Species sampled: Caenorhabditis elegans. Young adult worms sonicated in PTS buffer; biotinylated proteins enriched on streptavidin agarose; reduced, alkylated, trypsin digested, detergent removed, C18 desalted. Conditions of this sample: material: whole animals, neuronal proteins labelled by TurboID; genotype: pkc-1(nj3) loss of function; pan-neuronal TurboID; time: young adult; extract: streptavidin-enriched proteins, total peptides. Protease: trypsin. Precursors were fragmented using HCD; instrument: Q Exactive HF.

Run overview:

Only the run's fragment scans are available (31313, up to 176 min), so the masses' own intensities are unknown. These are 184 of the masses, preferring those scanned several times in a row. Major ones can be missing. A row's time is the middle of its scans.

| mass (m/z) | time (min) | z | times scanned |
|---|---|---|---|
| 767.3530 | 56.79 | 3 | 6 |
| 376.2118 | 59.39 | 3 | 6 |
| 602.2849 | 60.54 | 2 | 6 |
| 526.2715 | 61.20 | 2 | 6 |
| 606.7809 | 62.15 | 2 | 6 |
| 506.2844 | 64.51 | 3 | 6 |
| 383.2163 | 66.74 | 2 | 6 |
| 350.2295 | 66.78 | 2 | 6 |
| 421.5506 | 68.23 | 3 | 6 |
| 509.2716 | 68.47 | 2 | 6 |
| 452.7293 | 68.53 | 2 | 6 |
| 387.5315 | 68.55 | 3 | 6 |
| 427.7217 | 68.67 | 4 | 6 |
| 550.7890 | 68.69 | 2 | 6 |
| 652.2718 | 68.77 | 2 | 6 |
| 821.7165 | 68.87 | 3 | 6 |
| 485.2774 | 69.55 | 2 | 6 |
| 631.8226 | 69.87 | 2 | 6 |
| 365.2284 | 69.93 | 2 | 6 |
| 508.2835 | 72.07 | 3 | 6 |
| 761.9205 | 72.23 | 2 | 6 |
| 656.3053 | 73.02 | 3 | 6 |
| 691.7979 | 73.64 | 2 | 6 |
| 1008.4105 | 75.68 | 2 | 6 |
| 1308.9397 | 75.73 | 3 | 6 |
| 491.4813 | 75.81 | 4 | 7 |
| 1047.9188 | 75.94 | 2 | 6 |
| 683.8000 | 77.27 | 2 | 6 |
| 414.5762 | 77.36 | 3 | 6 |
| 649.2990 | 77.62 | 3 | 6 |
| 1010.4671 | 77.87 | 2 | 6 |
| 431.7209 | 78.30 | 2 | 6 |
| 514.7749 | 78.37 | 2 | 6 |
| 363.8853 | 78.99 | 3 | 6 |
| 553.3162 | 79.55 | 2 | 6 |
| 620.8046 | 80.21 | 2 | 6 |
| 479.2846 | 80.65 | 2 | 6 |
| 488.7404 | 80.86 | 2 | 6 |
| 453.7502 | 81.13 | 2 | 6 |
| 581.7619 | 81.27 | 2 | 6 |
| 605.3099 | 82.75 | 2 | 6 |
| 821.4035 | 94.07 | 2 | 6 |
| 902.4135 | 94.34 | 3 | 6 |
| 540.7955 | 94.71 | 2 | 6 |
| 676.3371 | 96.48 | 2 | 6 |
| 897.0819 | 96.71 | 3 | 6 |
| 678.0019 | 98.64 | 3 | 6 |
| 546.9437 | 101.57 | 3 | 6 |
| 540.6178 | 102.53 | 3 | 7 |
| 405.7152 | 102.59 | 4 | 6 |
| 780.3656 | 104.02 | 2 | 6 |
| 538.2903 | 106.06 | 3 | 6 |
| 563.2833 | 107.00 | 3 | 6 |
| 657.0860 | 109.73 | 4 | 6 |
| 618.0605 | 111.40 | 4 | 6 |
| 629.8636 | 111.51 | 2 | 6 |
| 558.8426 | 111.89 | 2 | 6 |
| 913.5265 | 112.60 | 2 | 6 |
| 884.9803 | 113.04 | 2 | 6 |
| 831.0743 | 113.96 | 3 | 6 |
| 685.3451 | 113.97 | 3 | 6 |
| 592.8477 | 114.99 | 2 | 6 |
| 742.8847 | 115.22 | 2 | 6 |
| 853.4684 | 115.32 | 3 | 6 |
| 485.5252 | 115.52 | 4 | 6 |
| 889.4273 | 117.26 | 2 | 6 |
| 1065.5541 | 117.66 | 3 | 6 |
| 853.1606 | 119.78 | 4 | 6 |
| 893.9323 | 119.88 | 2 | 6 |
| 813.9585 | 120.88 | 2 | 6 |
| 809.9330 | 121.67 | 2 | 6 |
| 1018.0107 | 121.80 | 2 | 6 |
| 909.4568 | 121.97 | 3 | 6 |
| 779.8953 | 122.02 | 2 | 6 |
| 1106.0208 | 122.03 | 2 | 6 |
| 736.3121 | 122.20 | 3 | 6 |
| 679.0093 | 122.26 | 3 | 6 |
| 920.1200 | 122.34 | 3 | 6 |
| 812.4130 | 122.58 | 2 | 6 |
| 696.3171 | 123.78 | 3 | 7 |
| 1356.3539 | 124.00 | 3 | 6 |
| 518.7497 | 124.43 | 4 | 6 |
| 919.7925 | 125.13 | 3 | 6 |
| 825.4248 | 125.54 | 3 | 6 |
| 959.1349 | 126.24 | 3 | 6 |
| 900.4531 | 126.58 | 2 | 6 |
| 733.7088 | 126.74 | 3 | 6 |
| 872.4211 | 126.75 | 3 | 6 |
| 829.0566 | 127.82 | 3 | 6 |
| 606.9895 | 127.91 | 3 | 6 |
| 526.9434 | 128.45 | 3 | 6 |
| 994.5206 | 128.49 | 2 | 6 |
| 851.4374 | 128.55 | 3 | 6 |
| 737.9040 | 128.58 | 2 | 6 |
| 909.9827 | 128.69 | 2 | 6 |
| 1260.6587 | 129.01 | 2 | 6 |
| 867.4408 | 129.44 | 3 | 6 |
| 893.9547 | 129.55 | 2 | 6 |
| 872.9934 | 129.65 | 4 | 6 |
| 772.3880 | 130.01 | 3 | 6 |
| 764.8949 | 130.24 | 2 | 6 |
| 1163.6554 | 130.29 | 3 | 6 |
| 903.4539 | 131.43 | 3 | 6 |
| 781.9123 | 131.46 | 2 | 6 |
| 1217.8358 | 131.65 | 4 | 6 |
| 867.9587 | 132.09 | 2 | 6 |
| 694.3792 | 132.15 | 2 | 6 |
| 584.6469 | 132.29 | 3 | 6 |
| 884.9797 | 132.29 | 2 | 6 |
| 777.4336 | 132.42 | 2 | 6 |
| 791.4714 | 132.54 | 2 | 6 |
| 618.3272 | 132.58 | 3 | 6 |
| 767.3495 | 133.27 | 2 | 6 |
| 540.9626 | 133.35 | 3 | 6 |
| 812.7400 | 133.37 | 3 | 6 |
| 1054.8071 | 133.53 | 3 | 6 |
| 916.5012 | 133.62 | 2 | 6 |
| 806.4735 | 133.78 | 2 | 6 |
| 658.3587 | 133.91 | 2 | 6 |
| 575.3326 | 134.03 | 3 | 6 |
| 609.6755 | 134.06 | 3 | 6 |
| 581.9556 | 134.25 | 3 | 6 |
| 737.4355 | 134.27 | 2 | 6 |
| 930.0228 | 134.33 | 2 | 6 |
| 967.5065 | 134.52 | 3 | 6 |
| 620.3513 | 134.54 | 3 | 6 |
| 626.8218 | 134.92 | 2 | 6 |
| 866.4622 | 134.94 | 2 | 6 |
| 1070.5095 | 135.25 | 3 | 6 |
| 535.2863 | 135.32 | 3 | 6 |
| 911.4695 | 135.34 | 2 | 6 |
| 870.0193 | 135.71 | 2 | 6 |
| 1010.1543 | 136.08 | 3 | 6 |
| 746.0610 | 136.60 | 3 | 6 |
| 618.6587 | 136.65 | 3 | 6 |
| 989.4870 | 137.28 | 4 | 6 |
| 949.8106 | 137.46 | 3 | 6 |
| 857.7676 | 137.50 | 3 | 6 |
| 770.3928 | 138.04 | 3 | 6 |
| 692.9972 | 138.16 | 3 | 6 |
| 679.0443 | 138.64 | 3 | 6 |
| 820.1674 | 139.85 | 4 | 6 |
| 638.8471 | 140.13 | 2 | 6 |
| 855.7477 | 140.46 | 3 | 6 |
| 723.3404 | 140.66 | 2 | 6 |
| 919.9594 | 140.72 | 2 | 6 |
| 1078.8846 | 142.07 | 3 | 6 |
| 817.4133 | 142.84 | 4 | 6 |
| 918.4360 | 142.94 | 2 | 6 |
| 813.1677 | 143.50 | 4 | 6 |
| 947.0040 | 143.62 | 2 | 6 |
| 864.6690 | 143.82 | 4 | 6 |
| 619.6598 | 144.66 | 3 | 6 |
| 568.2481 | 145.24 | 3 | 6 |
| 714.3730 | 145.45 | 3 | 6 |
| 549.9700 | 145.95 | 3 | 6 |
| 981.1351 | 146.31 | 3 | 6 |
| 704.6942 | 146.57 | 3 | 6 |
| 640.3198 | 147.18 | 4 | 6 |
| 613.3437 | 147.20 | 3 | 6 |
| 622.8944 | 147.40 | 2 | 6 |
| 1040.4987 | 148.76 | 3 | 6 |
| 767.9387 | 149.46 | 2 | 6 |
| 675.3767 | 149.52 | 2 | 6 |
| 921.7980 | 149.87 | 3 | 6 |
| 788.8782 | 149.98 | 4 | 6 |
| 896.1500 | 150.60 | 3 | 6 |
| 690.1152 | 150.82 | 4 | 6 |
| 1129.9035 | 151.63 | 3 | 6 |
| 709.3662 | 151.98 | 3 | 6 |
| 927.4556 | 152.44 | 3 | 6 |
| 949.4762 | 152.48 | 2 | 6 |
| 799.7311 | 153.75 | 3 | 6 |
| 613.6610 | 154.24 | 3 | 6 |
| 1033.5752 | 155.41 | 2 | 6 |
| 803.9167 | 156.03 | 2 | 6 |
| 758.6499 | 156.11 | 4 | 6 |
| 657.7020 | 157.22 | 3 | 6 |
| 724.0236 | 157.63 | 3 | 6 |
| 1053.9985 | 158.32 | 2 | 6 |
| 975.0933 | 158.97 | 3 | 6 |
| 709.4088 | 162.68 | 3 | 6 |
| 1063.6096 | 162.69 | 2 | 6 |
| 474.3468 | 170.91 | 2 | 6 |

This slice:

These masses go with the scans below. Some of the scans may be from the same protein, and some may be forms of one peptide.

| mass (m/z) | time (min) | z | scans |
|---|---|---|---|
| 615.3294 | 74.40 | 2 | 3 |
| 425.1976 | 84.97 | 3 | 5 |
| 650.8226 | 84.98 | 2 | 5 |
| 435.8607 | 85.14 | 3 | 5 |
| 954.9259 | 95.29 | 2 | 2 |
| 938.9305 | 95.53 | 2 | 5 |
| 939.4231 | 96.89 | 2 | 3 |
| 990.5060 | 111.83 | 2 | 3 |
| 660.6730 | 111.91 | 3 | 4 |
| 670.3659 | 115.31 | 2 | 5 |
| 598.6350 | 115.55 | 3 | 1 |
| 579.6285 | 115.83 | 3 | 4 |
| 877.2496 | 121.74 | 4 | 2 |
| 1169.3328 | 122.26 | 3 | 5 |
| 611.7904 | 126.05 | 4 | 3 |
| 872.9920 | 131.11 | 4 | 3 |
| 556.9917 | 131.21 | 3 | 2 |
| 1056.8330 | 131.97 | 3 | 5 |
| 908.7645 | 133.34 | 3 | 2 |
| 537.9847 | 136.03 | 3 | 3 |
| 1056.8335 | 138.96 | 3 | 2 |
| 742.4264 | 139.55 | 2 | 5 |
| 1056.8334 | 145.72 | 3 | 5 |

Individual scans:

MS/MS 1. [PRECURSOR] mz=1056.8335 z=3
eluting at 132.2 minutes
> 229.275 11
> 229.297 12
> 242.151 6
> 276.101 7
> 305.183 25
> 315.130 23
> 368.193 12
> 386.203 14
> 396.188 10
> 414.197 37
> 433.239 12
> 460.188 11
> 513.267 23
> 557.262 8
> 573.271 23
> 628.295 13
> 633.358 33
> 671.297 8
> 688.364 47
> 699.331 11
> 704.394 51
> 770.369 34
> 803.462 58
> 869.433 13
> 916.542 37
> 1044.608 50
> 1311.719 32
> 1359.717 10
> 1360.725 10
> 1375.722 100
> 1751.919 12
Best candidate: AGADVVDAAVDSMSGMTSQPSM[Oxidation]GAIVASLQGTK
Conf.: good
Ion assignments:
> 229.275 11 = unknown
> 229.297 12 = unknown
> 242.151 6 = int(LQ)
> 276.101 7 = int(MSG)
> 305.183 25 = y3
> 315.130 23 = b4
> 368.193 12 = unknown
> 386.203 14 = a5
> 396.188 10 = b5-18
> 414.197 37 = b5
> 433.239 12 = y4
> 460.188 11 = int(QPSM[Oxidation])
> 513.267 23 = b6
> 557.262 8 = unknown
> 573.271 23 = int(PSM[Oxidation]GAI)
> 628.295 13 = b7
> 633.358 33 = y6
> 671.297 8 = unknown
> 688.364 47 = y14^2
> 699.331 11 = b8
> 704.394 51 = y7
> 770.369 34 = b9
> 803.462 58 = y8
> 869.433 13 = b10
> 916.542 37 = y9
> 1044.608 50 = y11
> 1311.719 32 = y14-64
> 1359.717 10 = unknown
> 1360.725 10 = unknown
> 1375.722 100 = y14
> 1751.919 12 = unknown

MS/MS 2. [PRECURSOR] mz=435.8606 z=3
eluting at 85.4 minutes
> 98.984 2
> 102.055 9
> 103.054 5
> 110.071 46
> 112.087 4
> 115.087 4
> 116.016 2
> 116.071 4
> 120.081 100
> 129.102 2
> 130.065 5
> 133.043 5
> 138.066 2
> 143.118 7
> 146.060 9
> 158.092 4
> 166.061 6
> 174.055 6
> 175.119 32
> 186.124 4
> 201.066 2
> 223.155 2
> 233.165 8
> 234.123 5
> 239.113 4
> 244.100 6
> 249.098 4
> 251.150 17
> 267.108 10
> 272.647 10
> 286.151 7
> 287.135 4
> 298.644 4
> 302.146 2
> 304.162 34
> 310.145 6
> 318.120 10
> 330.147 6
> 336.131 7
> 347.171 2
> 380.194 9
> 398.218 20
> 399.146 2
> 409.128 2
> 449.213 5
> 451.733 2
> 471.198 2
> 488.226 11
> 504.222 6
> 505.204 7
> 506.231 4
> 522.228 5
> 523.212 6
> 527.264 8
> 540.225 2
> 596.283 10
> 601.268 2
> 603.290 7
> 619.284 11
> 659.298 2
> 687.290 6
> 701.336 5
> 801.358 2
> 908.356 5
Best candidate: FLHEC[Carbamidomethyl]PW[Dioxidation]ER
Conf.: good
Ion assignments:
> 98.984 2 = unknown
> 102.055 9 = immonium E
> 103.054 5 = unknown
> 110.071 46 = immonium H
> 112.087 4 = immonium R-17
> 115.087 4 = unknown
> 116.016 2 = unknown
> 116.071 4 = unknown
> 120.081 100 = immonium F
> 129.102 2 = unknown
> 130.065 5 = unknown
> 133.043 5 = immonium C(cam)
> 138.066 2 = unknown
> 143.118 7 = unknown
> 146.060 9 = unknown
> 158.092 4 = y1-17
> 166.061 6 = unknown
> 174.055 6 = unknown
> 175.119 32 = y1
> 186.124 4 = unknown
> 201.066 2 = unknown
> 223.155 2 = int(LH-28)
> 233.165 8 = a2
> 234.123 5 = unknown
> 239.113 4 = int(HE-28)
> 244.100 6 = unknown
> 249.098 4 = int(HE-18)
> 251.150 17 = int(LH)
> 267.108 10 = int(HE)
> 272.647 10 = unknown
> 286.151 7 = y2-18
> 287.135 4 = y2-17
> 298.644 4 = unknown
> 302.146 2 = unknown
> 304.162 34 = y2
> 310.145 6 = y4^2
> 318.120 10 = unknown
> 330.147 6 = unknown
> 336.131 7 = unknown
> 347.171 2 = unknown
> 380.194 9 = int(LHE)
> 398.218 20 = b3
> 399.146 2 = unknown
> 409.128 2 = unknown
> 449.213 5 = unknown
> 451.733 2 = unknown
> 471.198 2 = unknown
> 488.226 11 = unknown
> 504.222 6 = y3-18
> 505.204 7 = y3-17
> 506.231 4 = unknown
> 522.228 5 = y3
> 523.212 6 = y7^2
> 527.264 8 = b4
> 540.225 2 = int(LHEC[Carbamidomethyl])
> 596.283 10 = unknown
> 601.268 2 = y4-18
> 603.290 7 = unknown
> 619.284 11 = y4
> 659.298 2 = a5
> 687.290 6 = b5
> 701.336 5 = unknown
> 801.358 2 = unknown
> 908.356 5 = y6

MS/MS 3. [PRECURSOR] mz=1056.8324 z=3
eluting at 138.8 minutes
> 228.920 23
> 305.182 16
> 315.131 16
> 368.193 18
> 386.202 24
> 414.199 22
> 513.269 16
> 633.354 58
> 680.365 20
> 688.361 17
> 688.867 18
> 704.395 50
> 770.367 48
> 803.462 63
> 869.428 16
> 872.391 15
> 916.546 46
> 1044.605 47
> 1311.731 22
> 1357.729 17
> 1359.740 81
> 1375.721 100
Best candidate: AGADVVDAAVDSMSGMTSQPSM[Oxidation]GAIVASLQGTK
Conf.: tentative
Also possible: AGADVVDAAVDSMSGM[Oxidation]TSQPSMGAIVASLQGTK, speculative; AGADVVDAAVDSM[Oxidation]SGMTSQPSMGAIVASLQGTK, speculative
The doubt is over which residue is modified.
Ion assignments for the first candidate:
> 228.920 23 = unknown
> 305.182 16 = y3
> 315.131 16 = b4
> 368.193 18 = unknown
> 386.202 24 = a5
> 414.199 22 = b5
> 513.269 16 = b6
> 633.354 58 = y6
> 680.365 20 = unknown
> 688.361 17 = y14^2
> 688.867 18 = y14^2 iso1
> 704.395 50 = y7
> 770.367 48 = b9
> 803.462 63 = y8
> 869.428 16 = b10
> 872.391 15 = unknown
> 916.546 46 = y9
> 1044.605 47 = y11
> 1311.731 22 = y14-64
> 1357.729 17 = y14-18
> 1359.740 81 = unknown
> 1375.721 100 = y14

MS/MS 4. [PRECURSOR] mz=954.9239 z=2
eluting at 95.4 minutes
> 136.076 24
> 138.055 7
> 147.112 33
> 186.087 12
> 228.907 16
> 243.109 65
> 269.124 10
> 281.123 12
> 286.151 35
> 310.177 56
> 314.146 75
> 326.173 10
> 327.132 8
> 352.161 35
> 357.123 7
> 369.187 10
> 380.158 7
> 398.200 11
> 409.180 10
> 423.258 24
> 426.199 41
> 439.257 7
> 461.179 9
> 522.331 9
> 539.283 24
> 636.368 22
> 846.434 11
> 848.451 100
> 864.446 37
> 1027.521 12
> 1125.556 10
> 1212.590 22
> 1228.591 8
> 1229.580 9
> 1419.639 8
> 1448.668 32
Best candidate: GANAM[Oxidation]GYSNYP[Oxidation]DNVIYK
Conf.: tentative
Ion assignments:
> 136.076 24 = immonium Y
> 138.055 7 = unknown
> 147.112 33 = y1
> 186.087 12 = int(AN)
> 228.907 16 = unknown
> 243.109 65 = b3
> 269.124 10 = unknown
> 281.123 12 = unknown
> 286.151 35 = a4
> 310.177 56 = y2
> 314.146 75 = b4
> 326.173 10 = unknown
> 327.132 8 = unknown
> 352.161 35 = unknown
> 357.123 7 = unknown
> 369.187 10 = unknown
> 380.158 7 = unknown
> 398.200 11 = unknown
> 409.180 10 = unknown
> 423.258 24 = y3
> 426.199 41 = unknown
> 439.257 7 = unknown
> 461.179 9 = b5
> 522.331 9 = y4
> 539.283 24 = unknown
> 636.368 22 = y5
> 846.434 11 = y7-18
> 848.451 100 = unknown
> 864.446 37 = y7
> 1027.521 12 = y8
> 1125.556 10 = unknown
> 1212.590 22 = unknown
> 1228.591 8 = y10
> 1229.580 9 = unknown
> 1419.639 8 = unknown
> 1448.668 32 = y12

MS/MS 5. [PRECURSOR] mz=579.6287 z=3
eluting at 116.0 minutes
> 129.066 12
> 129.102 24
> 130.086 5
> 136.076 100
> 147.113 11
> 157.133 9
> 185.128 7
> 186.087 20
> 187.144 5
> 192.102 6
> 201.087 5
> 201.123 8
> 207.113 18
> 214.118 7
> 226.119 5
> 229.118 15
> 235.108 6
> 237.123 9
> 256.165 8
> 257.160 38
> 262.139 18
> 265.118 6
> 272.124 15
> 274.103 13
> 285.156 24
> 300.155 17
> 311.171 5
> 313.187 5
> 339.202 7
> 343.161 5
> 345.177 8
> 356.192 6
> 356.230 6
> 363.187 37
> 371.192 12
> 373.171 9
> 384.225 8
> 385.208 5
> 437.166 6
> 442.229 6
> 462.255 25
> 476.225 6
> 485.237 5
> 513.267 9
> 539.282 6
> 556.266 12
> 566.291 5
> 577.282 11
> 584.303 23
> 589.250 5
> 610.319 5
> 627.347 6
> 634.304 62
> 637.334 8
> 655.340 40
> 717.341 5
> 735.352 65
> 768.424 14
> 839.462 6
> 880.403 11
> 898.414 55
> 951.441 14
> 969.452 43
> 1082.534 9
Best candidate: AGGVVEAAIAYTGDVTDK
Conf.: firm
Ion assignments:
> 129.066 12 = b2
> 129.102 24 = y1-18
> 130.086 5 = y1-17
> 136.076 100 = immonium Y
> 147.113 11 = y1
> 157.133 9 = int(AI-28)
> 185.128 7 = int(AI)
> 186.087 20 = b3
> 187.144 5 = unknown
> 192.102 6 = unknown
> 201.087 5 = int(EA)
> 201.123 8 = int(VT)
> 207.113 18 = int(AY-28)
> 214.118 7 = int(GGV)
> 226.119 5 = unknown
> 229.118 15 = int(VE)
> 235.108 6 = int(AY)
> 237.123 9 = int(YT-28)
> 256.165 8 = int(GVV)
> 257.160 38 = a4
> 262.139 18 = y2
> 265.118 6 = int(YT)
> 272.124 15 = int(EAA)
> 274.103 13 = int(TGD)
> 285.156 24 = b4
> 300.155 17 = int(VEA)
> 311.171 5 = unknown
> 313.187 5 = int(GGVV)
> 339.202 7 = unknown
> 343.161 5 = unknown
> 345.177 8 = y3-18
> 356.192 6 = unknown
> 356.230 6 = a5
> 363.187 37 = y3
> 371.192 12 = int(VEAA)
> 373.171 9 = int(TGDV)
> 384.225 8 = b5
> 385.208 5 = int(GVVE)
> 437.166 6 = int(YTGD)
> 442.229 6 = unknown
> 462.255 25 = y4
> 476.225 6 = y9-18^2
> 485.237 5 = unknown
> 513.267 9 = b6
> 539.282 6 = unknown
> 556.266 12 = unknown
> 566.291 5 = b7-18
> 577.282 11 = y5
> 584.303 23 = b7
> 589.250 5 = unknown
> 610.319 5 = unknown
> 627.347 6 = a8
> 634.304 62 = y6
> 637.334 8 = b8-18
> 655.340 40 = b8
> 717.341 5 = y7-18
> 735.352 65 = y7
> 768.424 14 = b9
> 839.462 6 = b10
> 880.403 11 = y8-18
> 898.414 55 = y8
> 951.441 14 = y9-18
> 969.452 43 = y9
> 1082.534 9 = y10

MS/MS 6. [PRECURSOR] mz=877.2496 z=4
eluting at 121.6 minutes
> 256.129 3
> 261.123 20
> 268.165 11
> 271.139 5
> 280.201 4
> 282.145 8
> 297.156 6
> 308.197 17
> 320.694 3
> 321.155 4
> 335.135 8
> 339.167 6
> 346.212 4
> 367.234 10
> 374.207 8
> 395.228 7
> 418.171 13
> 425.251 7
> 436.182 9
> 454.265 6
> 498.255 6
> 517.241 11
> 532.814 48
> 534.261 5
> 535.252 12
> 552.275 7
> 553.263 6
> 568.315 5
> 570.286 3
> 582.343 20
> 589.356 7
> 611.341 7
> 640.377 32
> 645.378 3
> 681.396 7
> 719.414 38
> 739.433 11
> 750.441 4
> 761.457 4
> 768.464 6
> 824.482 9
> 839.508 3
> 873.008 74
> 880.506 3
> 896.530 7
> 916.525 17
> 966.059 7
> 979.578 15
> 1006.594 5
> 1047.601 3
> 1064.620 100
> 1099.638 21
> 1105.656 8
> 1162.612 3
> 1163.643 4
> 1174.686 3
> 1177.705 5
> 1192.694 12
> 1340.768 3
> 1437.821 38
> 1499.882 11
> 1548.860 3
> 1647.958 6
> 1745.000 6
Best candidate: VNGPTTPLATDLKPAVVSPPIPYIPAGAKPPTGLR
Conf.: good
Ion assignments:
> 256.129 3 = int(GPT)
> 261.123 20 = int(PY)
> 268.165 11 = int(PAV)
> 271.139 5 = b3
> 280.201 4 = unknown
> 282.145 8 = int(SPP)
> 297.156 6 = int(PAGA)
> 308.197 17 = int(PPI)
> 320.694 3 = y6^2
> 321.155 4 = unknown
> 335.135 8 = unknown
> 339.167 6 = unknown
> 346.212 4 = unknown
> 367.234 10 = int(PAVV)
> 374.207 8 = int(IPY)
> 395.228 7 = int(SPPI)
> 418.171 13 = unknown
> 425.251 7 = int(PAGAK)
> 436.182 9 = unknown
> 454.265 6 = int(DLKP)
> 498.255 6 = int(PLATD)
> 517.241 11 = unknown
> 532.814 48 = y11^2
> 534.261 5 = unknown
> 535.252 12 = unknown
> 552.275 7 = b6-18
> 553.263 6 = b6-17
> 568.315 5 = int(PPIPY)
> 570.286 3 = b6
> 582.343 20 = y17^3
> 589.356 7 = y12^2
> 611.341 7 = int(PLATDL)
> 640.377 32 = y6
> 645.378 3 = unknown
> 681.396 7 = int(PPIPYI)
> 719.414 38 = y14^2
> 739.433 11 = unknown
> 750.441 4 = unknown
> 761.457 4 = unknown
> 768.464 6 = unknown
> 824.482 9 = y16^2
> 839.508 3 = y8
> 873.008 74 = y17^2
> 880.506 3 = unknown
> 896.530 7 = y9
> 916.525 17 = y18^2
> 966.059 7 = y19^2
> 979.578 15 = y29^3
> 1006.594 5 = y20-18^2
> 1047.601 3 = y11-17
> 1064.620 100 = y11
> 1099.638 21 = y22^2
> 1105.656 8 = unknown
> 1162.612 3 = b12-18
> 1163.643 4 = unknown
> 1174.686 3 = unknown
> 1177.705 5 = y12
> 1192.694 12 = unknown
> 1340.768 3 = y13
> 1437.821 38 = y14
> 1499.882 11 = unknown
> 1548.860 3 = unknown
> 1647.958 6 = y16
> 1745.000 6 = y17

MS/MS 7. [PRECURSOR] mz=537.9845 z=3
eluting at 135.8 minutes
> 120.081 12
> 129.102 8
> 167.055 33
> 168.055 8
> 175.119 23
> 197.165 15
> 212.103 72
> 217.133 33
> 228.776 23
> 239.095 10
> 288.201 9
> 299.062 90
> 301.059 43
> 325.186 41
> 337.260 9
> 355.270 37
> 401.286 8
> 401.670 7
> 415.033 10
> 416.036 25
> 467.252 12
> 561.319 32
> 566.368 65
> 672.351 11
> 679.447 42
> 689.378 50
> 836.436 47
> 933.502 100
Best candidate: KLIPNIPFQC[Carbamidomethyl]LLR
Conf.: firm
Ion assignments:
> 120.081 12 = immonium F
> 129.102 8 = unknown
> 167.055 33 = unknown
> 168.055 8 = unknown
> 175.119 23 = y1
> 197.165 15 = unknown
> 212.103 72 = int(PN)
> 217.133 33 = unknown
> 228.776 23 = unknown
> 239.095 10 = unknown
> 288.201 9 = y2
> 299.062 90 = unknown
> 301.059 43 = unknown
> 325.186 41 = int(IPN)
> 337.260 9 = b3-18
> 355.270 37 = b3
> 401.286 8 = y3
> 401.670 7 = unknown
> 415.033 10 = unknown
> 416.036 25 = unknown
> 467.252 12 = y7^2
> 561.319 32 = y4
> 566.368 65 = b5
> 672.351 11 = y5-17
> 679.447 42 = b6
> 689.378 50 = y5
> 836.436 47 = y6
> 933.502 100 = y7

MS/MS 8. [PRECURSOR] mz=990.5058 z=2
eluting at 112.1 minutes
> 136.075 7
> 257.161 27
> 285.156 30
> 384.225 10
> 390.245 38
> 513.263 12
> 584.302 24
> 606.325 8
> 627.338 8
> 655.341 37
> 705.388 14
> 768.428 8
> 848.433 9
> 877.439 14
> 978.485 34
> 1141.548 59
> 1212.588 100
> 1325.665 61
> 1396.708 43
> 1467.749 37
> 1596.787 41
Compared with scan 5, this peptide measures about 243.13 Da heavier. Recurring here: scan 5's b4, b5, b6, b7, b8 and b9. Shifted by that mass: scan 5's y1 to 390.245 (y3 here), y3 to 606.325 (y5 here), y4 to 705.388 (y6 here), y6 to 877.439 (y8 here), y7 to 978.485 (y9 here).
Best candidate: AGGVVEAAIAYTGDVTDKSR
Conf.: firm
Ion assignments:
> 136.075 7 = immonium Y
> 257.161 27 = a4
> 285.156 30 = b4
> 384.225 10 = b5
> 390.245 38 = y3
> 513.263 12 = b6
> 584.302 24 = b7
> 606.325 8 = y5
> 627.338 8 = unknown
> 655.341 37 = b8
> 705.388 14 = y6
> 768.428 8 = b9
> 848.433 9 = y16^2
> 877.439 14 = y8
> 978.485 34 = y9
> 1141.548 59 = y10
> 1212.588 100 = y11
> 1325.665 61 = y12
> 1396.708 43 = y13
> 1467.749 37 = y14
> 1596.787 41 = y15

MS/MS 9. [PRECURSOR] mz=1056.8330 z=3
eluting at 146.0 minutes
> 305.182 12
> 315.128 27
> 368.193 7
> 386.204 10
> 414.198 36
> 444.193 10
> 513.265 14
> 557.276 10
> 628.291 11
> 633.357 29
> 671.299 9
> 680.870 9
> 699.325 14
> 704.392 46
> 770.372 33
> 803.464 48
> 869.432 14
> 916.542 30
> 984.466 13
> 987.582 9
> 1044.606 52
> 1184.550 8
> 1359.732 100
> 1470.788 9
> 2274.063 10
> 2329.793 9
The same precursor as scan 1, but 14 min later. A modification may sit on another residue here, which would move the fragments between the two sites. Shared peaks include that scan's b9, b10, y3, y6, y7, y8, y9 and y11.
Best candidate: AGADVVDAAVDSMSGM[Oxidation]TSQPSMGAIVASLQGTK
Conf.: tentative
Also possible: AGADVVDAAVDSM[Oxidation]SGMTSQPSMGAIVASLQGTK, tentative
The doubt is over which residue is modified.
Ion assignments for the first candidate:
> 305.182 12 = y3
> 315.128 27 = b4
> 368.193 7 = unknown
> 386.204 10 = a5
> 414.198 36 = b5
> 444.193 10 = int(QPSM)
> 513.265 14 = b6
> 557.276 10 = int(PSMGAI)
> 628.291 11 = b7
> 633.357 29 = y6
> 671.299 9 = unknown
> 680.870 9 = unknown
> 699.325 14 = b8
> 704.392 46 = y7
> 770.372 33 = b9
> 803.464 48 = y8
> 869.432 14 = b10
> 916.542 30 = y9
> 984.466 13 = b11
> 987.582 9 = y10
> 1044.606 52 = y11
> 1184.550 8 = unknown
> 1359.732 100 = y14
> 1470.788 9 = unknown
> 2274.063 10 = unknown
> 2329.793 9 = unknown

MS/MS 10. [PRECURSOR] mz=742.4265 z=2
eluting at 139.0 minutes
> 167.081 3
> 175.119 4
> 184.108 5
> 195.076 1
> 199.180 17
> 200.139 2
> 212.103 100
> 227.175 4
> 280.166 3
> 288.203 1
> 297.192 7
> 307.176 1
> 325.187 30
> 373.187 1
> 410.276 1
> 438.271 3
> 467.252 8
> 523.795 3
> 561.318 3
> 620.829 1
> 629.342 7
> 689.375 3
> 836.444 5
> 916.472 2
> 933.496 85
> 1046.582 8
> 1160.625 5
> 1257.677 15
Against scan 7, this peptide measures about 128.09 Da lighter. Shared peaks include that scan's y1, y2, y4, y5, y6, y7 and y7^2. Shifted by that mass: that scan's b3 to 227.175 (b2 here), b5 to 438.271 (b4 here).
Best candidate: LIPNIPFQC[Carbamidomethyl]LLR
Conf.: firm
Ion assignments:
> 167.081 3 = unknown
> 175.119 4 = y1
> 184.108 5 = int(PN-28)
> 195.076 1 = unknown
> 199.180 17 = a2
> 200.139 2 = unknown
> 212.103 100 = int(PN)
> 227.175 4 = b2
> 280.166 3 = unknown
> 288.203 1 = y2
> 297.192 7 = unknown
> 307.176 1 = unknown
> 325.187 30 = int(IPN)
> 373.187 1 = int(PFQ)
> 410.276 1 = a4
> 438.271 3 = b4
> 467.252 8 = y7^2
> 523.795 3 = y8^2
> 561.318 3 = y4
> 620.829 1 = y10-17^2
> 629.342 7 = y10^2
> 689.375 3 = y5
> 836.444 5 = y6
> 916.472 2 = y7-17
> 933.496 85 = y7
> 1046.582 8 = y8
> 1160.625 5 = y9
> 1257.677 15 = y10

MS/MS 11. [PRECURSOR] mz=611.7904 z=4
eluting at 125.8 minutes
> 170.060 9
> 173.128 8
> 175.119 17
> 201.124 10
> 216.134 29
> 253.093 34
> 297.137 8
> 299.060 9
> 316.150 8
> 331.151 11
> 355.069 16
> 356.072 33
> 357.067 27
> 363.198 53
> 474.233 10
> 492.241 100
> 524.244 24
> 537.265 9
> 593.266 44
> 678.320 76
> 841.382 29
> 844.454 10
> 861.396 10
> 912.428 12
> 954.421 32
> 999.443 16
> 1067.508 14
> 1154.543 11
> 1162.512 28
Best candidate: HDTGLSLDDISKYSAYWESTR
Conf.: firm
Ion assignments:
> 170.060 9 = unknown
> 173.128 8 = int(LS-28)
> 175.119 17 = y1
> 201.124 10 = int(LS)
> 216.134 29 = int(SK)
> 253.093 34 = b2
> 297.137 8 = b6-18^2
> 299.060 9 = unknown
> 316.150 8 = int(SLD)
> 331.151 11 = y5-17^2
> 355.069 16 = unknown
> 356.072 33 = unknown
> 357.067 27 = unknown
> 363.198 53 = y3
> 474.233 10 = y4-18
> 492.241 100 = y4
> 524.244 24 = b5
> 537.265 9 = unknown
> 593.266 44 = b6-18
> 678.320 76 = y5
> 841.382 29 = y6
> 844.454 10 = unknown
> 861.396 10 = unknown
> 912.428 12 = y7
> 954.421 32 = b9
> 999.443 16 = y8
> 1067.508 14 = b10
> 1154.543 11 = b11
> 1162.512 28 = y9

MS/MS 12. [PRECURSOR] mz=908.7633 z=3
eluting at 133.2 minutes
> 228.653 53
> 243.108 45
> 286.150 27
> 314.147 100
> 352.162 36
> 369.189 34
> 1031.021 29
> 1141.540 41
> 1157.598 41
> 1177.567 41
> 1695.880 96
Best candidate: GANAMGYSNYPDNVIYKFC[Carbamidomethyl]ELAVK
Conf.: tentative
Ion assignments:
> 228.653 53 = unknown
> 243.108 45 = b3
> 286.150 27 = a4
> 314.147 100 = b4
> 352.162 36 = unknown
> 369.189 34 = unknown
> 1031.021 29 = unknown
> 1141.540 41 = unknown
> 1157.598 41 = y9
> 1177.567 41 = unknown
> 1695.880 96 = y14

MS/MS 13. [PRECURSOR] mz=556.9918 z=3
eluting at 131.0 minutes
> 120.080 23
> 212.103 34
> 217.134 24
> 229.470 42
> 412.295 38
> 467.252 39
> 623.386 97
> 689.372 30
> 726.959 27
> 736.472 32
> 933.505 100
Best candidate: [Carbamidomethyl]-KLIPNIPFQC[Carbamidomethyl]LLR
Conf.: speculative
Also possible: K[Carbamidomethyl]LIPNIPFQC[Carbamidomethyl]LLR, speculative
The doubt is over which residue is modified.
Ion assignments for the first candidate:
> 120.080 23 = immonium F
> 212.103 34 = int(PN)
> 217.134 24 = unknown
> 229.470 42 = unknown
> 412.295 38 = b3
> 467.252 39 = y7^2
> 623.386 97 = b5
> 689.372 30 = y5
> 726.959 27 = unknown
> 736.472 32 = b6
> 933.505 100 = y7

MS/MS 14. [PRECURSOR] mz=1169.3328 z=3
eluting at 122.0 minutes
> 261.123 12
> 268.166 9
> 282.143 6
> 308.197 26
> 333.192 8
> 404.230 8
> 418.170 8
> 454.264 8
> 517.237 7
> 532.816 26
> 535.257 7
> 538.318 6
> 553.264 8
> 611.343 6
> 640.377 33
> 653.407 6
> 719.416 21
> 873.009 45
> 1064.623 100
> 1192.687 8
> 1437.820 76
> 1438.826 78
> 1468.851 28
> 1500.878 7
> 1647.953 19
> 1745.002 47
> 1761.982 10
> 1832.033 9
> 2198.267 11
The same neutral mass as scan 6, at another charge and at about the same time. The peaks in common include that scan's y6, y11, y11^2, y14, y14^2, y16, y17 and y17^2.
Best candidate: VNGPTTPLATDLKPAVVSPPIPYIPAGAKPPTGLR
Conf.: tentative
Ion assignments:
> 261.123 12 = int(PY)
> 268.166 9 = int(PAV)
> 282.143 6 = int(SPP)
> 308.197 26 = int(PPI)
> 333.192 8 = unknown
> 404.230 8 = unknown
> 418.170 8 = unknown
> 454.264 8 = int(DLKP)
> 517.237 7 = unknown
> 532.816 26 = y11^2
> 535.257 7 = unknown
> 538.318 6 = unknown
> 553.264 8 = b6-17
> 611.343 6 = int(PLATDL)
> 640.377 33 = y6
> 653.407 6 = unknown
> 719.416 21 = y14^2
> 873.009 45 = y17^2
> 1064.623 100 = y11
> 1192.687 8 = unknown
> 1437.820 76 = y14
> 1438.826 78 = y14 iso1
> 1468.851 28 = y29^2
> 1500.878 7 = unknown
> 1647.953 19 = y16
> 1745.002 47 = y17
> 1761.982 10 = b18
> 1832.033 9 = y18
> 2198.267 11 = y22

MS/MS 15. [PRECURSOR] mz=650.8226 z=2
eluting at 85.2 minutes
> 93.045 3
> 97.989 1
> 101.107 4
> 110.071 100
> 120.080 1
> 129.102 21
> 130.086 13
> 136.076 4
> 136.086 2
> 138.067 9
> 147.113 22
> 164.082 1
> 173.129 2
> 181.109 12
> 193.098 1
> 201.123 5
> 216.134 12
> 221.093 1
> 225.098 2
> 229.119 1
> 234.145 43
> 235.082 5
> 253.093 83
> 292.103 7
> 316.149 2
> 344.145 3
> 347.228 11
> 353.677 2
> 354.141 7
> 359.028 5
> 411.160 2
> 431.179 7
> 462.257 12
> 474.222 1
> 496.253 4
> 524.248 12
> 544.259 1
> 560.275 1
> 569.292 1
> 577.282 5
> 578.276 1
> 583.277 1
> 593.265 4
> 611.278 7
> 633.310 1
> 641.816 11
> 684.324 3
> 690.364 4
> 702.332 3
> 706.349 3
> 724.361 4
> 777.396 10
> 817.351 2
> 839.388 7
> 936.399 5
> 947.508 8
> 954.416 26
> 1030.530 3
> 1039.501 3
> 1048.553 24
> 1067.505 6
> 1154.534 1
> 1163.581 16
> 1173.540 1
Against scan 11, the neutral mass is about 1143.50 Da lighter. Shared peaks include scan 11's b2, b5, b9, b10 and b11.
Best candidate: HDTGLSLDDISK
Conf.: firm
Ion assignments:
> 93.045 3 = unknown
> 97.989 1 = unknown
> 101.107 4 = immonium K
> 110.071 100 = immonium H
> 120.080 1 = unknown
> 129.102 21 = y1-18
> 130.086 13 = y1-17
> 136.076 4 = unknown
> 136.086 2 = unknown
> 138.067 9 = unknown
> 147.113 22 = y1
> 164.082 1 = unknown
> 173.129 2 = int(LS-28)
> 181.109 12 = unknown
> 193.098 1 = unknown
> 201.123 5 = int(LS)
> 216.134 12 = y2-18
> 221.093 1 = unknown
> 225.098 2 = a2
> 229.119 1 = int(LD)
> 234.145 43 = y2
> 235.082 5 = b2-18
> 253.093 83 = b2
> 292.103 7 = unknown
> 316.149 2 = int(SLD)
> 344.145 3 = int(LDD)
> 347.228 11 = y3
> 353.677 2 = b7-18^2
> 354.141 7 = b3
> 359.028 5 = unknown
> 411.160 2 = b4
> 431.179 7 = int(SLDD)
> 462.257 12 = y4
> 474.222 1 = unknown
> 496.253 4 = a5
> 524.248 12 = b5
> 544.259 1 = unknown
> 560.275 1 = unknown
> 569.292 1 = unknown
> 577.282 5 = y5
> 578.276 1 = unknown
> 583.277 1 = unknown
> 593.265 4 = b6-18
> 611.278 7 = b6
> 633.310 1 = unknown
> 641.816 11 = parent-18^2
> 684.324 3 = unknown
> 690.364 4 = y6
> 702.332 3 = unknown
> 706.349 3 = b7-18
> 724.361 4 = b7
> 777.396 10 = y7
> 817.351 2 = unknown
> 839.388 7 = b8
> 936.399 5 = b9-18
> 947.508 8 = y9
> 954.416 26 = b9
> 1030.530 3 = y10-18
> 1039.501 3 = a10
> 1048.553 24 = y10
> 1067.505 6 = b10
> 1154.534 1 = b11
> 1163.581 16 = y11
> 1173.540 1 = unknown

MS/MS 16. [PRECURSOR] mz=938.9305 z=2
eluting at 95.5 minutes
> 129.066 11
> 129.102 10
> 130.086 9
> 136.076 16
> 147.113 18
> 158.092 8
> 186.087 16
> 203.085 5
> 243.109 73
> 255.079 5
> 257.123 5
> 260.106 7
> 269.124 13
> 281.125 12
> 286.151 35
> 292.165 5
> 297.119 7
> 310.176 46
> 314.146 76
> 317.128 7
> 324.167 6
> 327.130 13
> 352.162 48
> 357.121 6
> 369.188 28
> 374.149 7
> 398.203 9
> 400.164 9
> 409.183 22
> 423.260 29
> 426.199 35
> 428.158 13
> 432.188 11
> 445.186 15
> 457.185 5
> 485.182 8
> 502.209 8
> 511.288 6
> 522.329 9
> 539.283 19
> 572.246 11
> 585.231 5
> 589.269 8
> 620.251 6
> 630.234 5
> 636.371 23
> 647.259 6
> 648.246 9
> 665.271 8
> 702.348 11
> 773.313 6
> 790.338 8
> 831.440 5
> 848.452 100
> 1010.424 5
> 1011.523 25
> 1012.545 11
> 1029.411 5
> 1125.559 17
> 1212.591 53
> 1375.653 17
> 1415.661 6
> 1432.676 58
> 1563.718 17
Best candidate: GANAMGYSNYPDNVIYK
Conf.: firm
Ion assignments:
> 129.066 11 = b2
> 129.102 10 = y1-18
> 130.086 9 = y1-17
> 136.076 16 = immonium Y
> 147.113 18 = y1
> 158.092 8 = int(AN-28)
> 186.087 16 = int(AN)
> 203.085 5 = int(AM)
> 243.109 73 = b3
> 255.079 5 = unknown
> 257.123 5 = int(ANA)
> 260.106 7 = int(AMG)
> 269.124 13 = unknown
> 281.125 12 = unknown
> 286.151 35 = a4
> 292.165 5 = y2-18
> 297.119 7 = b4-17
> 310.176 46 = y2
> 314.146 76 = b4
> 317.128 7 = int(NAM)
> 324.167 6 = unknown
> 327.130 13 = int(PDN)
> 352.162 48 = unknown
> 357.121 6 = unknown
> 369.188 28 = unknown
> 374.149 7 = int(NAMG)
> 398.203 9 = unknown
> 400.164 9 = unknown
> 409.183 22 = unknown
> 423.260 29 = y3
> 426.199 35 = int(PDNV)
> 428.158 13 = b5-17
> 432.188 11 = unknown
> 445.186 15 = b5
> 457.185 5 = unknown
> 485.182 8 = b6-17
> 502.209 8 = b6
> 511.288 6 = unknown
> 522.329 9 = y4
> 539.283 19 = int(PDNVI)
> 572.246 11 = unknown
> 585.231 5 = unknown
> 589.269 8 = unknown
> 620.251 6 = unknown
> 630.234 5 = unknown
> 636.371 23 = y5
> 647.259 6 = b7-18
> 648.246 9 = b7-17
> 665.271 8 = b7
> 702.348 11 = int(PDNVIY)
> 773.313 6 = unknown
> 790.338 8 = unknown
> 831.440 5 = unknown
> 848.452 100 = y7
> 1010.424 5 = unknown
> 1011.523 25 = y8
> 1012.545 11 = unknown
> 1029.411 5 = b10
> 1125.559 17 = y9
> 1212.591 53 = y10
> 1375.653 17 = y11
> 1415.661 6 = y12-17
> 1432.676 58 = y12
> 1563.718 17 = y13

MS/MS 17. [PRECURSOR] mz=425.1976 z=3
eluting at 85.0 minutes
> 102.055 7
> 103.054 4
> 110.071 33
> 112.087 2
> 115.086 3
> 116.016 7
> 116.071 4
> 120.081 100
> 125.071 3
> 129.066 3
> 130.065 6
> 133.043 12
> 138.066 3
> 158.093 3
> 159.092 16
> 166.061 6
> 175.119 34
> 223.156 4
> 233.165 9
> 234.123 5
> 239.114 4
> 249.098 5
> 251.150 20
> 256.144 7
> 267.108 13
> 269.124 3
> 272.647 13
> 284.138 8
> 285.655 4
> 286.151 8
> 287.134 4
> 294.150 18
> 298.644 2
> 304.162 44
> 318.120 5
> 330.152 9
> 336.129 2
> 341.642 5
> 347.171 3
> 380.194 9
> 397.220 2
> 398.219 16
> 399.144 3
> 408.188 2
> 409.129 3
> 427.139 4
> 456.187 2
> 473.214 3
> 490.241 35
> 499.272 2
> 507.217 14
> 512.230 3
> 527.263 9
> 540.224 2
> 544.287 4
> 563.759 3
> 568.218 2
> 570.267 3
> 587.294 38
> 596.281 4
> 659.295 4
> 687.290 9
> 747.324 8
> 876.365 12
Relative to scan 2, this peptide measures about 31.99 Da lighter. The peaks in common include that scan's b3, b4, b5, y1 and y2. Moved by the same mass, divided by the ion's charge: that scan's y3 to 490.241, y4 to 587.294, y4^2 to 294.150, y6 to 876.365, y7^2 to 507.217.
Best candidate: FLHEC[Carbamidomethyl]PWER
Conf.: firm
Ion assignments:
> 102.055 7 = immonium E
> 103.054 4 = unknown
> 110.071 33 = immonium H
> 112.087 2 = immonium R-17
> 115.086 3 = unknown
> 116.016 7 = unknown
> 116.071 4 = unknown
> 120.081 100 = immonium F
> 125.071 3 = unknown
> 129.066 3 = unknown
> 130.065 6 = unknown
> 133.043 12 = immonium C(cam)
> 138.066 3 = unknown
> 158.093 3 = y1-17
> 159.092 16 = immonium W
> 166.061 6 = unknown
> 175.119 34 = y1
> 223.156 4 = int(LH-28)
> 233.165 9 = a2
> 234.123 5 = unknown
> 239.114 4 = int(HE-28)
> 249.098 5 = int(HE-18)
> 251.150 20 = int(LH)
> 256.144 7 = int(PW-28)
> 267.108 13 = int(HE)
> 269.124 3 = unknown
> 272.647 13 = unknown
> 284.138 8 = int(PW)
> 285.655 4 = unknown
> 286.151 8 = y2-18
> 287.134 4 = y2-17
> 294.150 18 = y4^2
> 298.644 2 = unknown
> 304.162 44 = y2
> 318.120 5 = unknown
> 330.152 9 = unknown
> 336.129 2 = unknown
> 341.642 5 = unknown
> 347.171 3 = unknown
> 380.194 9 = int(LHE)
> 397.220 2 = unknown
> 398.219 16 = b3
> 399.144 3 = unknown
> 408.188 2 = unknown
> 409.129 3 = int(HEC[Carbamidomethyl]-18)
> 427.139 4 = int(HEC[Carbamidomethyl])
> 456.187 2 = unknown
> 473.214 3 = y3-17
> 490.241 35 = y3
> 499.272 2 = unknown
> 507.217 14 = y7^2
> 512.230 3 = unknown
> 527.263 9 = b4
> 540.224 2 = int(LHEC[Carbamidomethyl])
> 544.287 4 = unknown
> 563.759 3 = y8^2
> 568.218 2 = unknown
> 570.267 3 = y4-17
> 587.294 38 = y4
> 596.281 4 = unknown
> 659.295 4 = a5
> 687.290 9 = b5
> 747.324 8 = y5
> 876.365 12 = y6

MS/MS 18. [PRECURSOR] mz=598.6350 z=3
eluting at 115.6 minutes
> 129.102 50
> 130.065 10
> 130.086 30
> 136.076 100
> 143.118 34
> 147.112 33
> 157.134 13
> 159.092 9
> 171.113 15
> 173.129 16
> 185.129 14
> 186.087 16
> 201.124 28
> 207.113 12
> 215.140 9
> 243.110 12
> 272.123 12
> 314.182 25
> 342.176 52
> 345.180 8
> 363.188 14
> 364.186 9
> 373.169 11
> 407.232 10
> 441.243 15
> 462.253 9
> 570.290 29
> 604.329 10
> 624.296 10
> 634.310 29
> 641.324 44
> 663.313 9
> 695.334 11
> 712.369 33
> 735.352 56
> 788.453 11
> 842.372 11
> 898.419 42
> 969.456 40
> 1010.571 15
Relative to scan 5, the neutral mass is about 57.02 Da heavier. Recurring here: scan 5's y1, y3, y4, y6, y7, y8 and y9. Shifted by that mass: that scan's b2 to 186.087, b3 to 243.110, b4 to 342.176, b5 to 441.243, b6 to 570.290.
Best candidate: [Carbamidomethyl]-AGGVVEAAIAYTGDVTDK
Conf.: fair
Ion assignments:
> 129.102 50 = y1-18
> 130.065 10 = unknown
> 130.086 30 = y1-17
> 136.076 100 = immonium Y
> 143.118 34 = unknown
> 147.112 33 = y1
> 157.134 13 = int(AI-28)
> 159.092 9 = unknown
> 171.113 15 = unknown
> 173.129 16 = int(VT-28)
> 185.129 14 = int(AI)
> 186.087 16 = b2
> 201.124 28 = int(VT)
> 207.113 12 = unknown
> 215.140 9 = unknown
> 243.110 12 = b3
> 272.123 12 = int(EAA)
> 314.182 25 = a4
> 342.176 52 = b4
> 345.180 8 = y3-18
> 363.188 14 = y3
> 364.186 9 = unknown
> 373.169 11 = int(TGDV)
> 407.232 10 = unknown
> 441.243 15 = b5
> 462.253 9 = y4
> 570.290 29 = b6
> 604.329 10 = unknown
> 624.296 10 = unknown
> 634.310 29 = y6
> 641.324 44 = b7
> 663.313 9 = unknown
> 695.334 11 = unknown
> 712.369 33 = b8
> 735.352 56 = y7
> 788.453 11 = unknown
> 842.372 11 = unknown
> 898.419 42 = y8
> 969.456 40 = y9
> 1010.571 15 = unknown

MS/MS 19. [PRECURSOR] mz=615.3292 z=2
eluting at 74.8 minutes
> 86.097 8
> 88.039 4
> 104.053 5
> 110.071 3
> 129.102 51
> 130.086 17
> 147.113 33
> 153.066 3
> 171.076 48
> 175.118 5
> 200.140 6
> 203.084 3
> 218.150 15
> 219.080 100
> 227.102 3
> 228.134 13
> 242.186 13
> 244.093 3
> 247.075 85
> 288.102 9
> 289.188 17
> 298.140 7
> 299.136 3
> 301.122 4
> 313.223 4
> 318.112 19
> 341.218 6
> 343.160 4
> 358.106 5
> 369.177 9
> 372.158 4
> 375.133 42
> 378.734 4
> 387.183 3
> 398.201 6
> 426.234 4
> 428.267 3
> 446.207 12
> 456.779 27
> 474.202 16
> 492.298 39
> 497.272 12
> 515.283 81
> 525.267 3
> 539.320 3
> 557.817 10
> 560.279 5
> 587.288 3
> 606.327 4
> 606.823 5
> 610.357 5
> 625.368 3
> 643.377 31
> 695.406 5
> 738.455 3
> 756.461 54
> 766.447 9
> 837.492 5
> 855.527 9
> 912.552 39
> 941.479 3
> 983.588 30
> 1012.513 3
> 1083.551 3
Best candidate: DMAGVLKPEAAK
Conf.: firm
Ion assignments:
> 86.097 8 = immonium L/I
> 88.039 4 = a1
> 104.053 5 = immonium M
> 110.071 3 = unknown
> 129.102 51 = y1-18
> 130.086 17 = y1-17
> 147.113 33 = y1
> 153.066 3 = unknown
> 171.076 48 = unknown
> 175.118 5 = unknown
> 200.140 6 = y2-18
> 203.084 3 = int(MA)
> 218.150 15 = y2
> 219.080 100 = a2
> 227.102 3 = int(PE)
> 228.134 13 = int(AGV)
> 242.186 13 = int(LK)
> 244.093 3 = unknown
> 247.075 85 = b2
> 288.102 9 = unknown
> 289.188 17 = y3
> 298.140 7 = int(PEA)
> 299.136 3 = unknown
> 301.122 4 = unknown
> 313.223 4 = unknown
> 318.112 19 = b3
> 341.218 6 = int(AGVL)
> 343.160 4 = unknown
> 358.106 5 = unknown
> 369.177 9 = int(PEAA)
> 372.158 4 = unknown
> 375.133 42 = b4
> 378.734 4 = y7^2
> 387.183 3 = unknown
> 398.201 6 = unknown
> 426.234 4 = int(KPEA)
> 428.267 3 = y8^2
> 446.207 12 = a5
> 456.779 27 = y9^2
> 474.202 16 = b5
> 492.298 39 = y10^2
> 497.272 12 = y5-18
> 515.283 81 = y5
> 525.267 3 = unknown
> 539.320 3 = unknown
> 557.817 10 = y11^2
> 560.279 5 = unknown
> 587.288 3 = b6
> 606.327 4 = parent-18^2
> 606.823 5 = parent-17^2
> 610.357 5 = unknown
> 625.368 3 = y6-18
> 643.377 31 = y6
> 695.406 5 = unknown
> 738.455 3 = y7-18
> 756.461 54 = y7
> 766.447 9 = unknown
> 837.492 5 = unknown
> 855.527 9 = y8
> 912.552 39 = y9
> 941.479 3 = b9
> 983.588 30 = y10
> 1012.513 3 = b10
> 1083.551 3 = b11

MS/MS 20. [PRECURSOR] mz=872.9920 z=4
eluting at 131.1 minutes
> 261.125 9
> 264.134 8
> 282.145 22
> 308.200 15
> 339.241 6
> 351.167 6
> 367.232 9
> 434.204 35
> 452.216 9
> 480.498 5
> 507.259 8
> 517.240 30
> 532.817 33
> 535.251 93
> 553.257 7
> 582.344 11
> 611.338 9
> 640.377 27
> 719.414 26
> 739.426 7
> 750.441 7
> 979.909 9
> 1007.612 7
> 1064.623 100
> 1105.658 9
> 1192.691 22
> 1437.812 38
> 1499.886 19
Best candidate: VN[Ammonia-loss]GPTTPLATDLKPAVVSPPIPYIPAGAKPPTGLR
Conf.: speculative
Ion assignments:
> 261.125 9 = int(PY)
> 264.134 8 = int(SPP-18)
> 282.145 22 = int(SPP)
> 308.200 15 = int(PPI)
> 339.241 6 = int(LKP)
> 351.167 6 = b4
> 367.232 9 = int(PAVV)
> 434.204 35 = b5-18
> 452.216 9 = b5
> 480.498 5 = unknown
> 507.259 8 = unknown
> 517.240 30 = unknown
> 532.817 33 = y11^2
> 535.251 93 = b6-18
> 553.257 7 = b6
> 582.344 11 = y17^3
> 611.338 9 = int(PLATDL)
> 640.377 27 = y6
> 719.414 26 = y14^2
> 739.426 7 = unknown
> 750.441 7 = unknown
> 979.909 9 = unknown
> 1007.612 7 = unknown
> 1064.623 100 = y11
> 1105.658 9 = unknown
> 1192.691 22 = unknown
> 1437.812 38 = y14
> 1499.886 19 = unknown

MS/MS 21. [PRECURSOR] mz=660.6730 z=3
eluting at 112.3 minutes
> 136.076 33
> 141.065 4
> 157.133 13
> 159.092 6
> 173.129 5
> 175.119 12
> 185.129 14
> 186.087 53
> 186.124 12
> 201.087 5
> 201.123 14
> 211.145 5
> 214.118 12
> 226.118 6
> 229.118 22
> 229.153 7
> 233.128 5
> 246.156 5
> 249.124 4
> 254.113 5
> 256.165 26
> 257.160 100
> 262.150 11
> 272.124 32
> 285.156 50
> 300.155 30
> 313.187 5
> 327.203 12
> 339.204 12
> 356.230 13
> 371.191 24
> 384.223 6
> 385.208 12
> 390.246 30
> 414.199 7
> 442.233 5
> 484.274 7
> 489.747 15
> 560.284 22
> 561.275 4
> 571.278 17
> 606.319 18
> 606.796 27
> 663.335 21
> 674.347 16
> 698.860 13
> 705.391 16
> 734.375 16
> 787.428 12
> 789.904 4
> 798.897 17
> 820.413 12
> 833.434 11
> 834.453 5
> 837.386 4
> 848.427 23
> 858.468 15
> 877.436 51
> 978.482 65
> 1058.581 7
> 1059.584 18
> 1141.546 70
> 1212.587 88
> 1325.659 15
Same neutral mass as scan 8, at another charge and at about the same time. Shared peaks include scan 8's y5, y6, y8, y9, y10, y11, y12 and y16^2.
Best candidate: AGGVVEAAIAYTGDVTDKSR
Conf.: firm
Ion assignments:
> 136.076 33 = immonium Y
> 141.065 4 = unknown
> 157.133 13 = int(AI-28)
> 159.092 6 = unknown
> 173.129 5 = int(VT-28)
> 175.119 12 = y1
> 185.129 14 = int(AI)
> 186.087 53 = b3
> 186.124 12 = unknown
> 201.087 5 = int(EA)
> 201.123 14 = int(VT)
> 211.145 5 = unknown
> 214.118 12 = int(GGV)
> 226.118 6 = unknown
> 229.118 22 = int(VE)
> 229.153 7 = unknown
> 233.128 5 = unknown
> 246.156 5 = unknown
> 249.124 4 = unknown
> 254.113 5 = int(EAA-18)
> 256.165 26 = int(GVV)
> 257.160 100 = a4
> 262.150 11 = y2
> 272.124 32 = int(EAA)
> 285.156 50 = b4
> 300.155 30 = int(VEA)
> 313.187 5 = int(GGVV)
> 327.203 12 = int(AAIA)
> 339.204 12 = unknown
> 356.230 13 = a5
> 371.191 24 = int(VEAA)
> 384.223 6 = b5
> 385.208 12 = int(GVVE)
> 390.246 30 = y3
> 414.199 7 = unknown
> 442.233 5 = unknown
> 484.274 7 = unknown
> 489.747 15 = y9^2
> 560.284 22 = unknown
> 561.275 4 = unknown
> 571.278 17 = y10^2
> 606.319 18 = y5
> 606.796 27 = y11^2
> 663.335 21 = y12^2
> 674.347 16 = unknown
> 698.860 13 = y13^2
> 705.391 16 = y6
> 734.375 16 = y14^2
> 787.428 12 = unknown
> 789.904 4 = unknown
> 798.897 17 = y15^2
> 820.413 12 = y7
> 833.434 11 = unknown
> 834.453 5 = unknown
> 837.386 4 = unknown
> 848.427 23 = y16^2
> 858.468 15 = unknown
> 877.436 51 = y8
> 978.482 65 = y9
> 1058.581 7 = unknown
> 1059.584 18 = unknown
> 1141.546 70 = y10
> 1212.587 88 = y11
> 1325.659 15 = y12

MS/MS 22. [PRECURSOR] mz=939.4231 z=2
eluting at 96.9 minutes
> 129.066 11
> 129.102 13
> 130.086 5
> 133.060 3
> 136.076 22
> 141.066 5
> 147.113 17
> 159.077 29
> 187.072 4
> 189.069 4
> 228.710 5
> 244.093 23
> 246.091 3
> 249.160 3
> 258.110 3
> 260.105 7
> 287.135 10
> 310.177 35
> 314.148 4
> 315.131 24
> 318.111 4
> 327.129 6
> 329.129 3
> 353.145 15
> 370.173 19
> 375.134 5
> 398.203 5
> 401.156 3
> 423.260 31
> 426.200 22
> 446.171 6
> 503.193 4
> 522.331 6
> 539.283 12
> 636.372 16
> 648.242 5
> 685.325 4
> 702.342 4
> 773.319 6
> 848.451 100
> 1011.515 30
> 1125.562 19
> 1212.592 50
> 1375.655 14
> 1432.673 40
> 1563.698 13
Compared with scan 16, the neutral mass is about 0.99 Da heavier. Shared peaks include that scan's y4, y5, y7, y8, y9, y10, y11 and y12. Moved by the same mass: that scan's b3 to 244.093, b4 to 315.131, b5 to 446.171, b6 to 503.193.
Best candidate: GAN[Deamidated]AMGYSNYPDNVIYK
Conf.: firm
Ion assignments:
> 129.066 11 = b2
> 129.102 13 = y1-18
> 130.086 5 = y1-17
> 133.060 3 = unknown
> 136.076 22 = immonium Y
> 141.066 5 = unknown
> 147.113 17 = y1
> 159.077 29 = int(AN[Deamidated]-28)
> 187.072 4 = int(AN[Deamidated])
> 189.069 4 = int(MG)
> 228.710 5 = unknown
> 244.093 23 = b3
> 246.091 3 = unknown
> 249.160 3 = unknown
> 258.110 3 = int(AN[Deamidated]A)
> 260.105 7 = int(AMG)
> 287.135 10 = a4
> 310.177 35 = y2
> 314.148 4 = unknown
> 315.131 24 = b4
> 318.111 4 = int(N[Deamidated]AM)
> 327.129 6 = int(PDN)
> 329.129 3 = unknown
> 353.145 15 = unknown
> 370.173 19 = unknown
> 375.134 5 = int(N[Deamidated]AMG)
> 398.203 5 = unknown
> 401.156 3 = unknown
> 423.260 31 = y3
> 426.200 22 = int(PDNV)
> 446.171 6 = b5
> 503.193 4 = b6
> 522.331 6 = y4
> 539.283 12 = int(PDNVI)
> 636.372 16 = y5
> 648.242 5 = b7-18
> 685.325 4 = unknown
> 702.342 4 = int(PDNVIY)
> 773.319 6 = unknown
> 848.451 100 = y7
> 1011.515 30 = y8
> 1125.562 19 = y9
> 1212.592 50 = y10
> 1375.655 14 = y11
> 1432.673 40 = y12
> 1563.698 13 = unknown

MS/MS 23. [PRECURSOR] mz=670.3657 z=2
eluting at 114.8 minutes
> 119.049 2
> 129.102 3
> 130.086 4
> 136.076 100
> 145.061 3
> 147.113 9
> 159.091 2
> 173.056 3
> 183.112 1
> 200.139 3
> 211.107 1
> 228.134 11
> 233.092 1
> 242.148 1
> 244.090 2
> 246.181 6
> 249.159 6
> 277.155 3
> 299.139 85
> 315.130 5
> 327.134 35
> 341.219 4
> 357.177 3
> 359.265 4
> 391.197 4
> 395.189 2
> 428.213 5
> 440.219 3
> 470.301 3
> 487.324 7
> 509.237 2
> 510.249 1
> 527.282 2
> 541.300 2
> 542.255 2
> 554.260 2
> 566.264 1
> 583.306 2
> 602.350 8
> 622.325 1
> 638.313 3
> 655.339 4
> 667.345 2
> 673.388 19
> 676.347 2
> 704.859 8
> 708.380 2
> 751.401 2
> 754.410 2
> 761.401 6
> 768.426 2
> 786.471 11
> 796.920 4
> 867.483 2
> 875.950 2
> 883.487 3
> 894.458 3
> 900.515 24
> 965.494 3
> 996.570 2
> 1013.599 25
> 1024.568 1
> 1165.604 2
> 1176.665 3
Best candidate: YYLNLADQLVK
Conf.: firm
Ion assignments:
> 119.049 2 = unknown
> 129.102 3 = y1-18
> 130.086 4 = y1-17
> 136.076 100 = immonium Y
> 145.061 3 = unknown
> 147.113 9 = y1
> 159.091 2 = unknown
> 173.056 3 = unknown
> 183.112 1 = unknown
> 200.139 3 = int(LN-28)
> 211.107 1 = unknown
> 228.134 11 = int(LN)
> 233.092 1 = unknown
> 242.148 1 = int(QL)
> 244.090 2 = unknown
> 246.181 6 = y2
> 249.159 6 = int(YL-28)
> 277.155 3 = int(YL)
> 299.139 85 = a2
> 315.130 5 = int(ADQ)
> 327.134 35 = b2
> 341.219 4 = int(LNL)
> 357.177 3 = int(DQL)
> 359.265 4 = y3
> 391.197 4 = int(YLN)
> 395.189 2 = unknown
> 428.213 5 = int(LADQ)
> 440.219 3 = b3
> 470.301 3 = y4-17
> 487.324 7 = y4
> 509.237 2 = unknown
> 510.249 1 = unknown
> 527.282 2 = unknown
> 541.300 2 = unknown
> 542.255 2 = unknown
> 554.260 2 = b4
> 566.264 1 = unknown
> 583.306 2 = unknown
> 602.350 8 = y5
> 622.325 1 = unknown
> 638.313 3 = unknown
> 655.339 4 = unknown
> 667.345 2 = b5
> 673.388 19 = y6
> 676.347 2 = unknown
> 704.859 8 = unknown
> 708.380 2 = unknown
> 751.401 2 = unknown
> 754.410 2 = unknown
> 761.401 6 = unknown
> 768.426 2 = unknown
> 786.471 11 = y7
> 796.920 4 = unknown
> 867.483 2 = unknown
> 875.950 2 = unknown
> 883.487 3 = y8-17
> 894.458 3 = unknown
> 900.515 24 = y8
> 965.494 3 = unknown
> 996.570 2 = y9-17
> 1013.599 25 = y9
> 1024.568 1 = unknown
> 1165.604 2 = unknown
> 1176.665 3 = y10

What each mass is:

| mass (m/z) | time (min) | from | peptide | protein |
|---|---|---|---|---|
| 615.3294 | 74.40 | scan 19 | DMAGVLKPEAAK | pyc-1 |
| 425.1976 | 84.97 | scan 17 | FLHEC[Carbamidomethyl]PWER | pyc-1 |
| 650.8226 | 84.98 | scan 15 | HDTGLSLDDISK | pyc-1 |
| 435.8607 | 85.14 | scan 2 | FLHEC[Carbamidomethyl]PW[Dioxidation]ER | pyc-1 |
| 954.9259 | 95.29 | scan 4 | GANAM[Oxidation]GYSNYP[Oxidation]DNVIYK (uncertain) | pyc-1, if the peptide is right |
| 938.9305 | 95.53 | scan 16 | GANAMGYSNYPDNVIYK | pyc-1 |
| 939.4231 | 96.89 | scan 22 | GAN[Deamidated]AMGYSNYPDNVIYK | pyc-1 |
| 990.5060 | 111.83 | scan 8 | AGGVVEAAIAYTGDVTDKSR | pyc-1 |
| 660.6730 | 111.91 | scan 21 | AGGVVEAAIAYTGDVTDKSR | pyc-1 |
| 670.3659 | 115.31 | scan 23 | YYLNLADQLVK | pyc-1 |
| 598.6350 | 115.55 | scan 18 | [Carbamidomethyl]-AGGVVEAAIAYTGDVTDK (uncertain) | pyc-1, if the peptide is right |
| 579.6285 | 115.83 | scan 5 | AGGVVEAAIAYTGDVTDK | pyc-1 |
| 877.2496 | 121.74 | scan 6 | VNGPTTPLATDLKPAVVSPPIPYIPAGAKPPTGLR | pyc-1 |
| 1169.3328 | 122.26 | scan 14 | VNGPTTPLATDLKPAVVSPPIPYIPAGAKPPTGLR (uncertain) | pyc-1, if the peptide is right |
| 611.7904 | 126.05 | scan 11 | HDTGLSLDDISKYSAYWESTR | pyc-1 |
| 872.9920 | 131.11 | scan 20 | VN[Ammonia-loss]GPTTPLATDLKPAVVSPPIPYIPAGAKPPTGLR (only a guess) | pyc-1, if the peptide is right |
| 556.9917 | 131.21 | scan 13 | [Carbamidomethyl]-KLIPNIPFQC[Carbamidomethyl]LLR (only a guess) | pyc-1, if the peptide is right |
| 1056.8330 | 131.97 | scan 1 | AGADVVDAAVDSMSGMTSQPSM[Oxidation]GAIVASLQGTK | pyc-1 |
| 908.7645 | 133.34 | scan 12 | GANAMGYSNYPDNVIYKFC[Carbamidomethyl]ELAVK (uncertain) | pyc-1, if the peptide is right |
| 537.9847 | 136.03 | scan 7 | KLIPNIPFQC[Carbamidomethyl]LLR | pyc-1 |
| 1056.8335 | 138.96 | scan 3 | AGADVVDAAVDSMSGMTSQPSM[Oxidation]GAIVASLQGTK (site uncertain) | pyc-1 |
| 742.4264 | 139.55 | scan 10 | LIPNIPFQC[Carbamidomethyl]LLR | pyc-1 |
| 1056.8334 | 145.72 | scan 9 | AGADVVDAAVDSMSGM[Oxidation]TSQPSMGAIVASLQGTK (site uncertain) | pyc-1 |

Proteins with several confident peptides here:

- Scans 1, 2, 3, 5, 6, 7, 8, 9, 10, 11, 15, 16, 17, 19, 21, 22 and 23: 12 peptides of Pyruvate carboxylase 1 (pyc-1, O17732). These scans cover residues 504-538, 614-622, 628-657, 692-711, 718-728, 738-749 and 785-838 of its 1175 residues. Scans 4, 12, 13, 14, 18 and 20 may belong here too.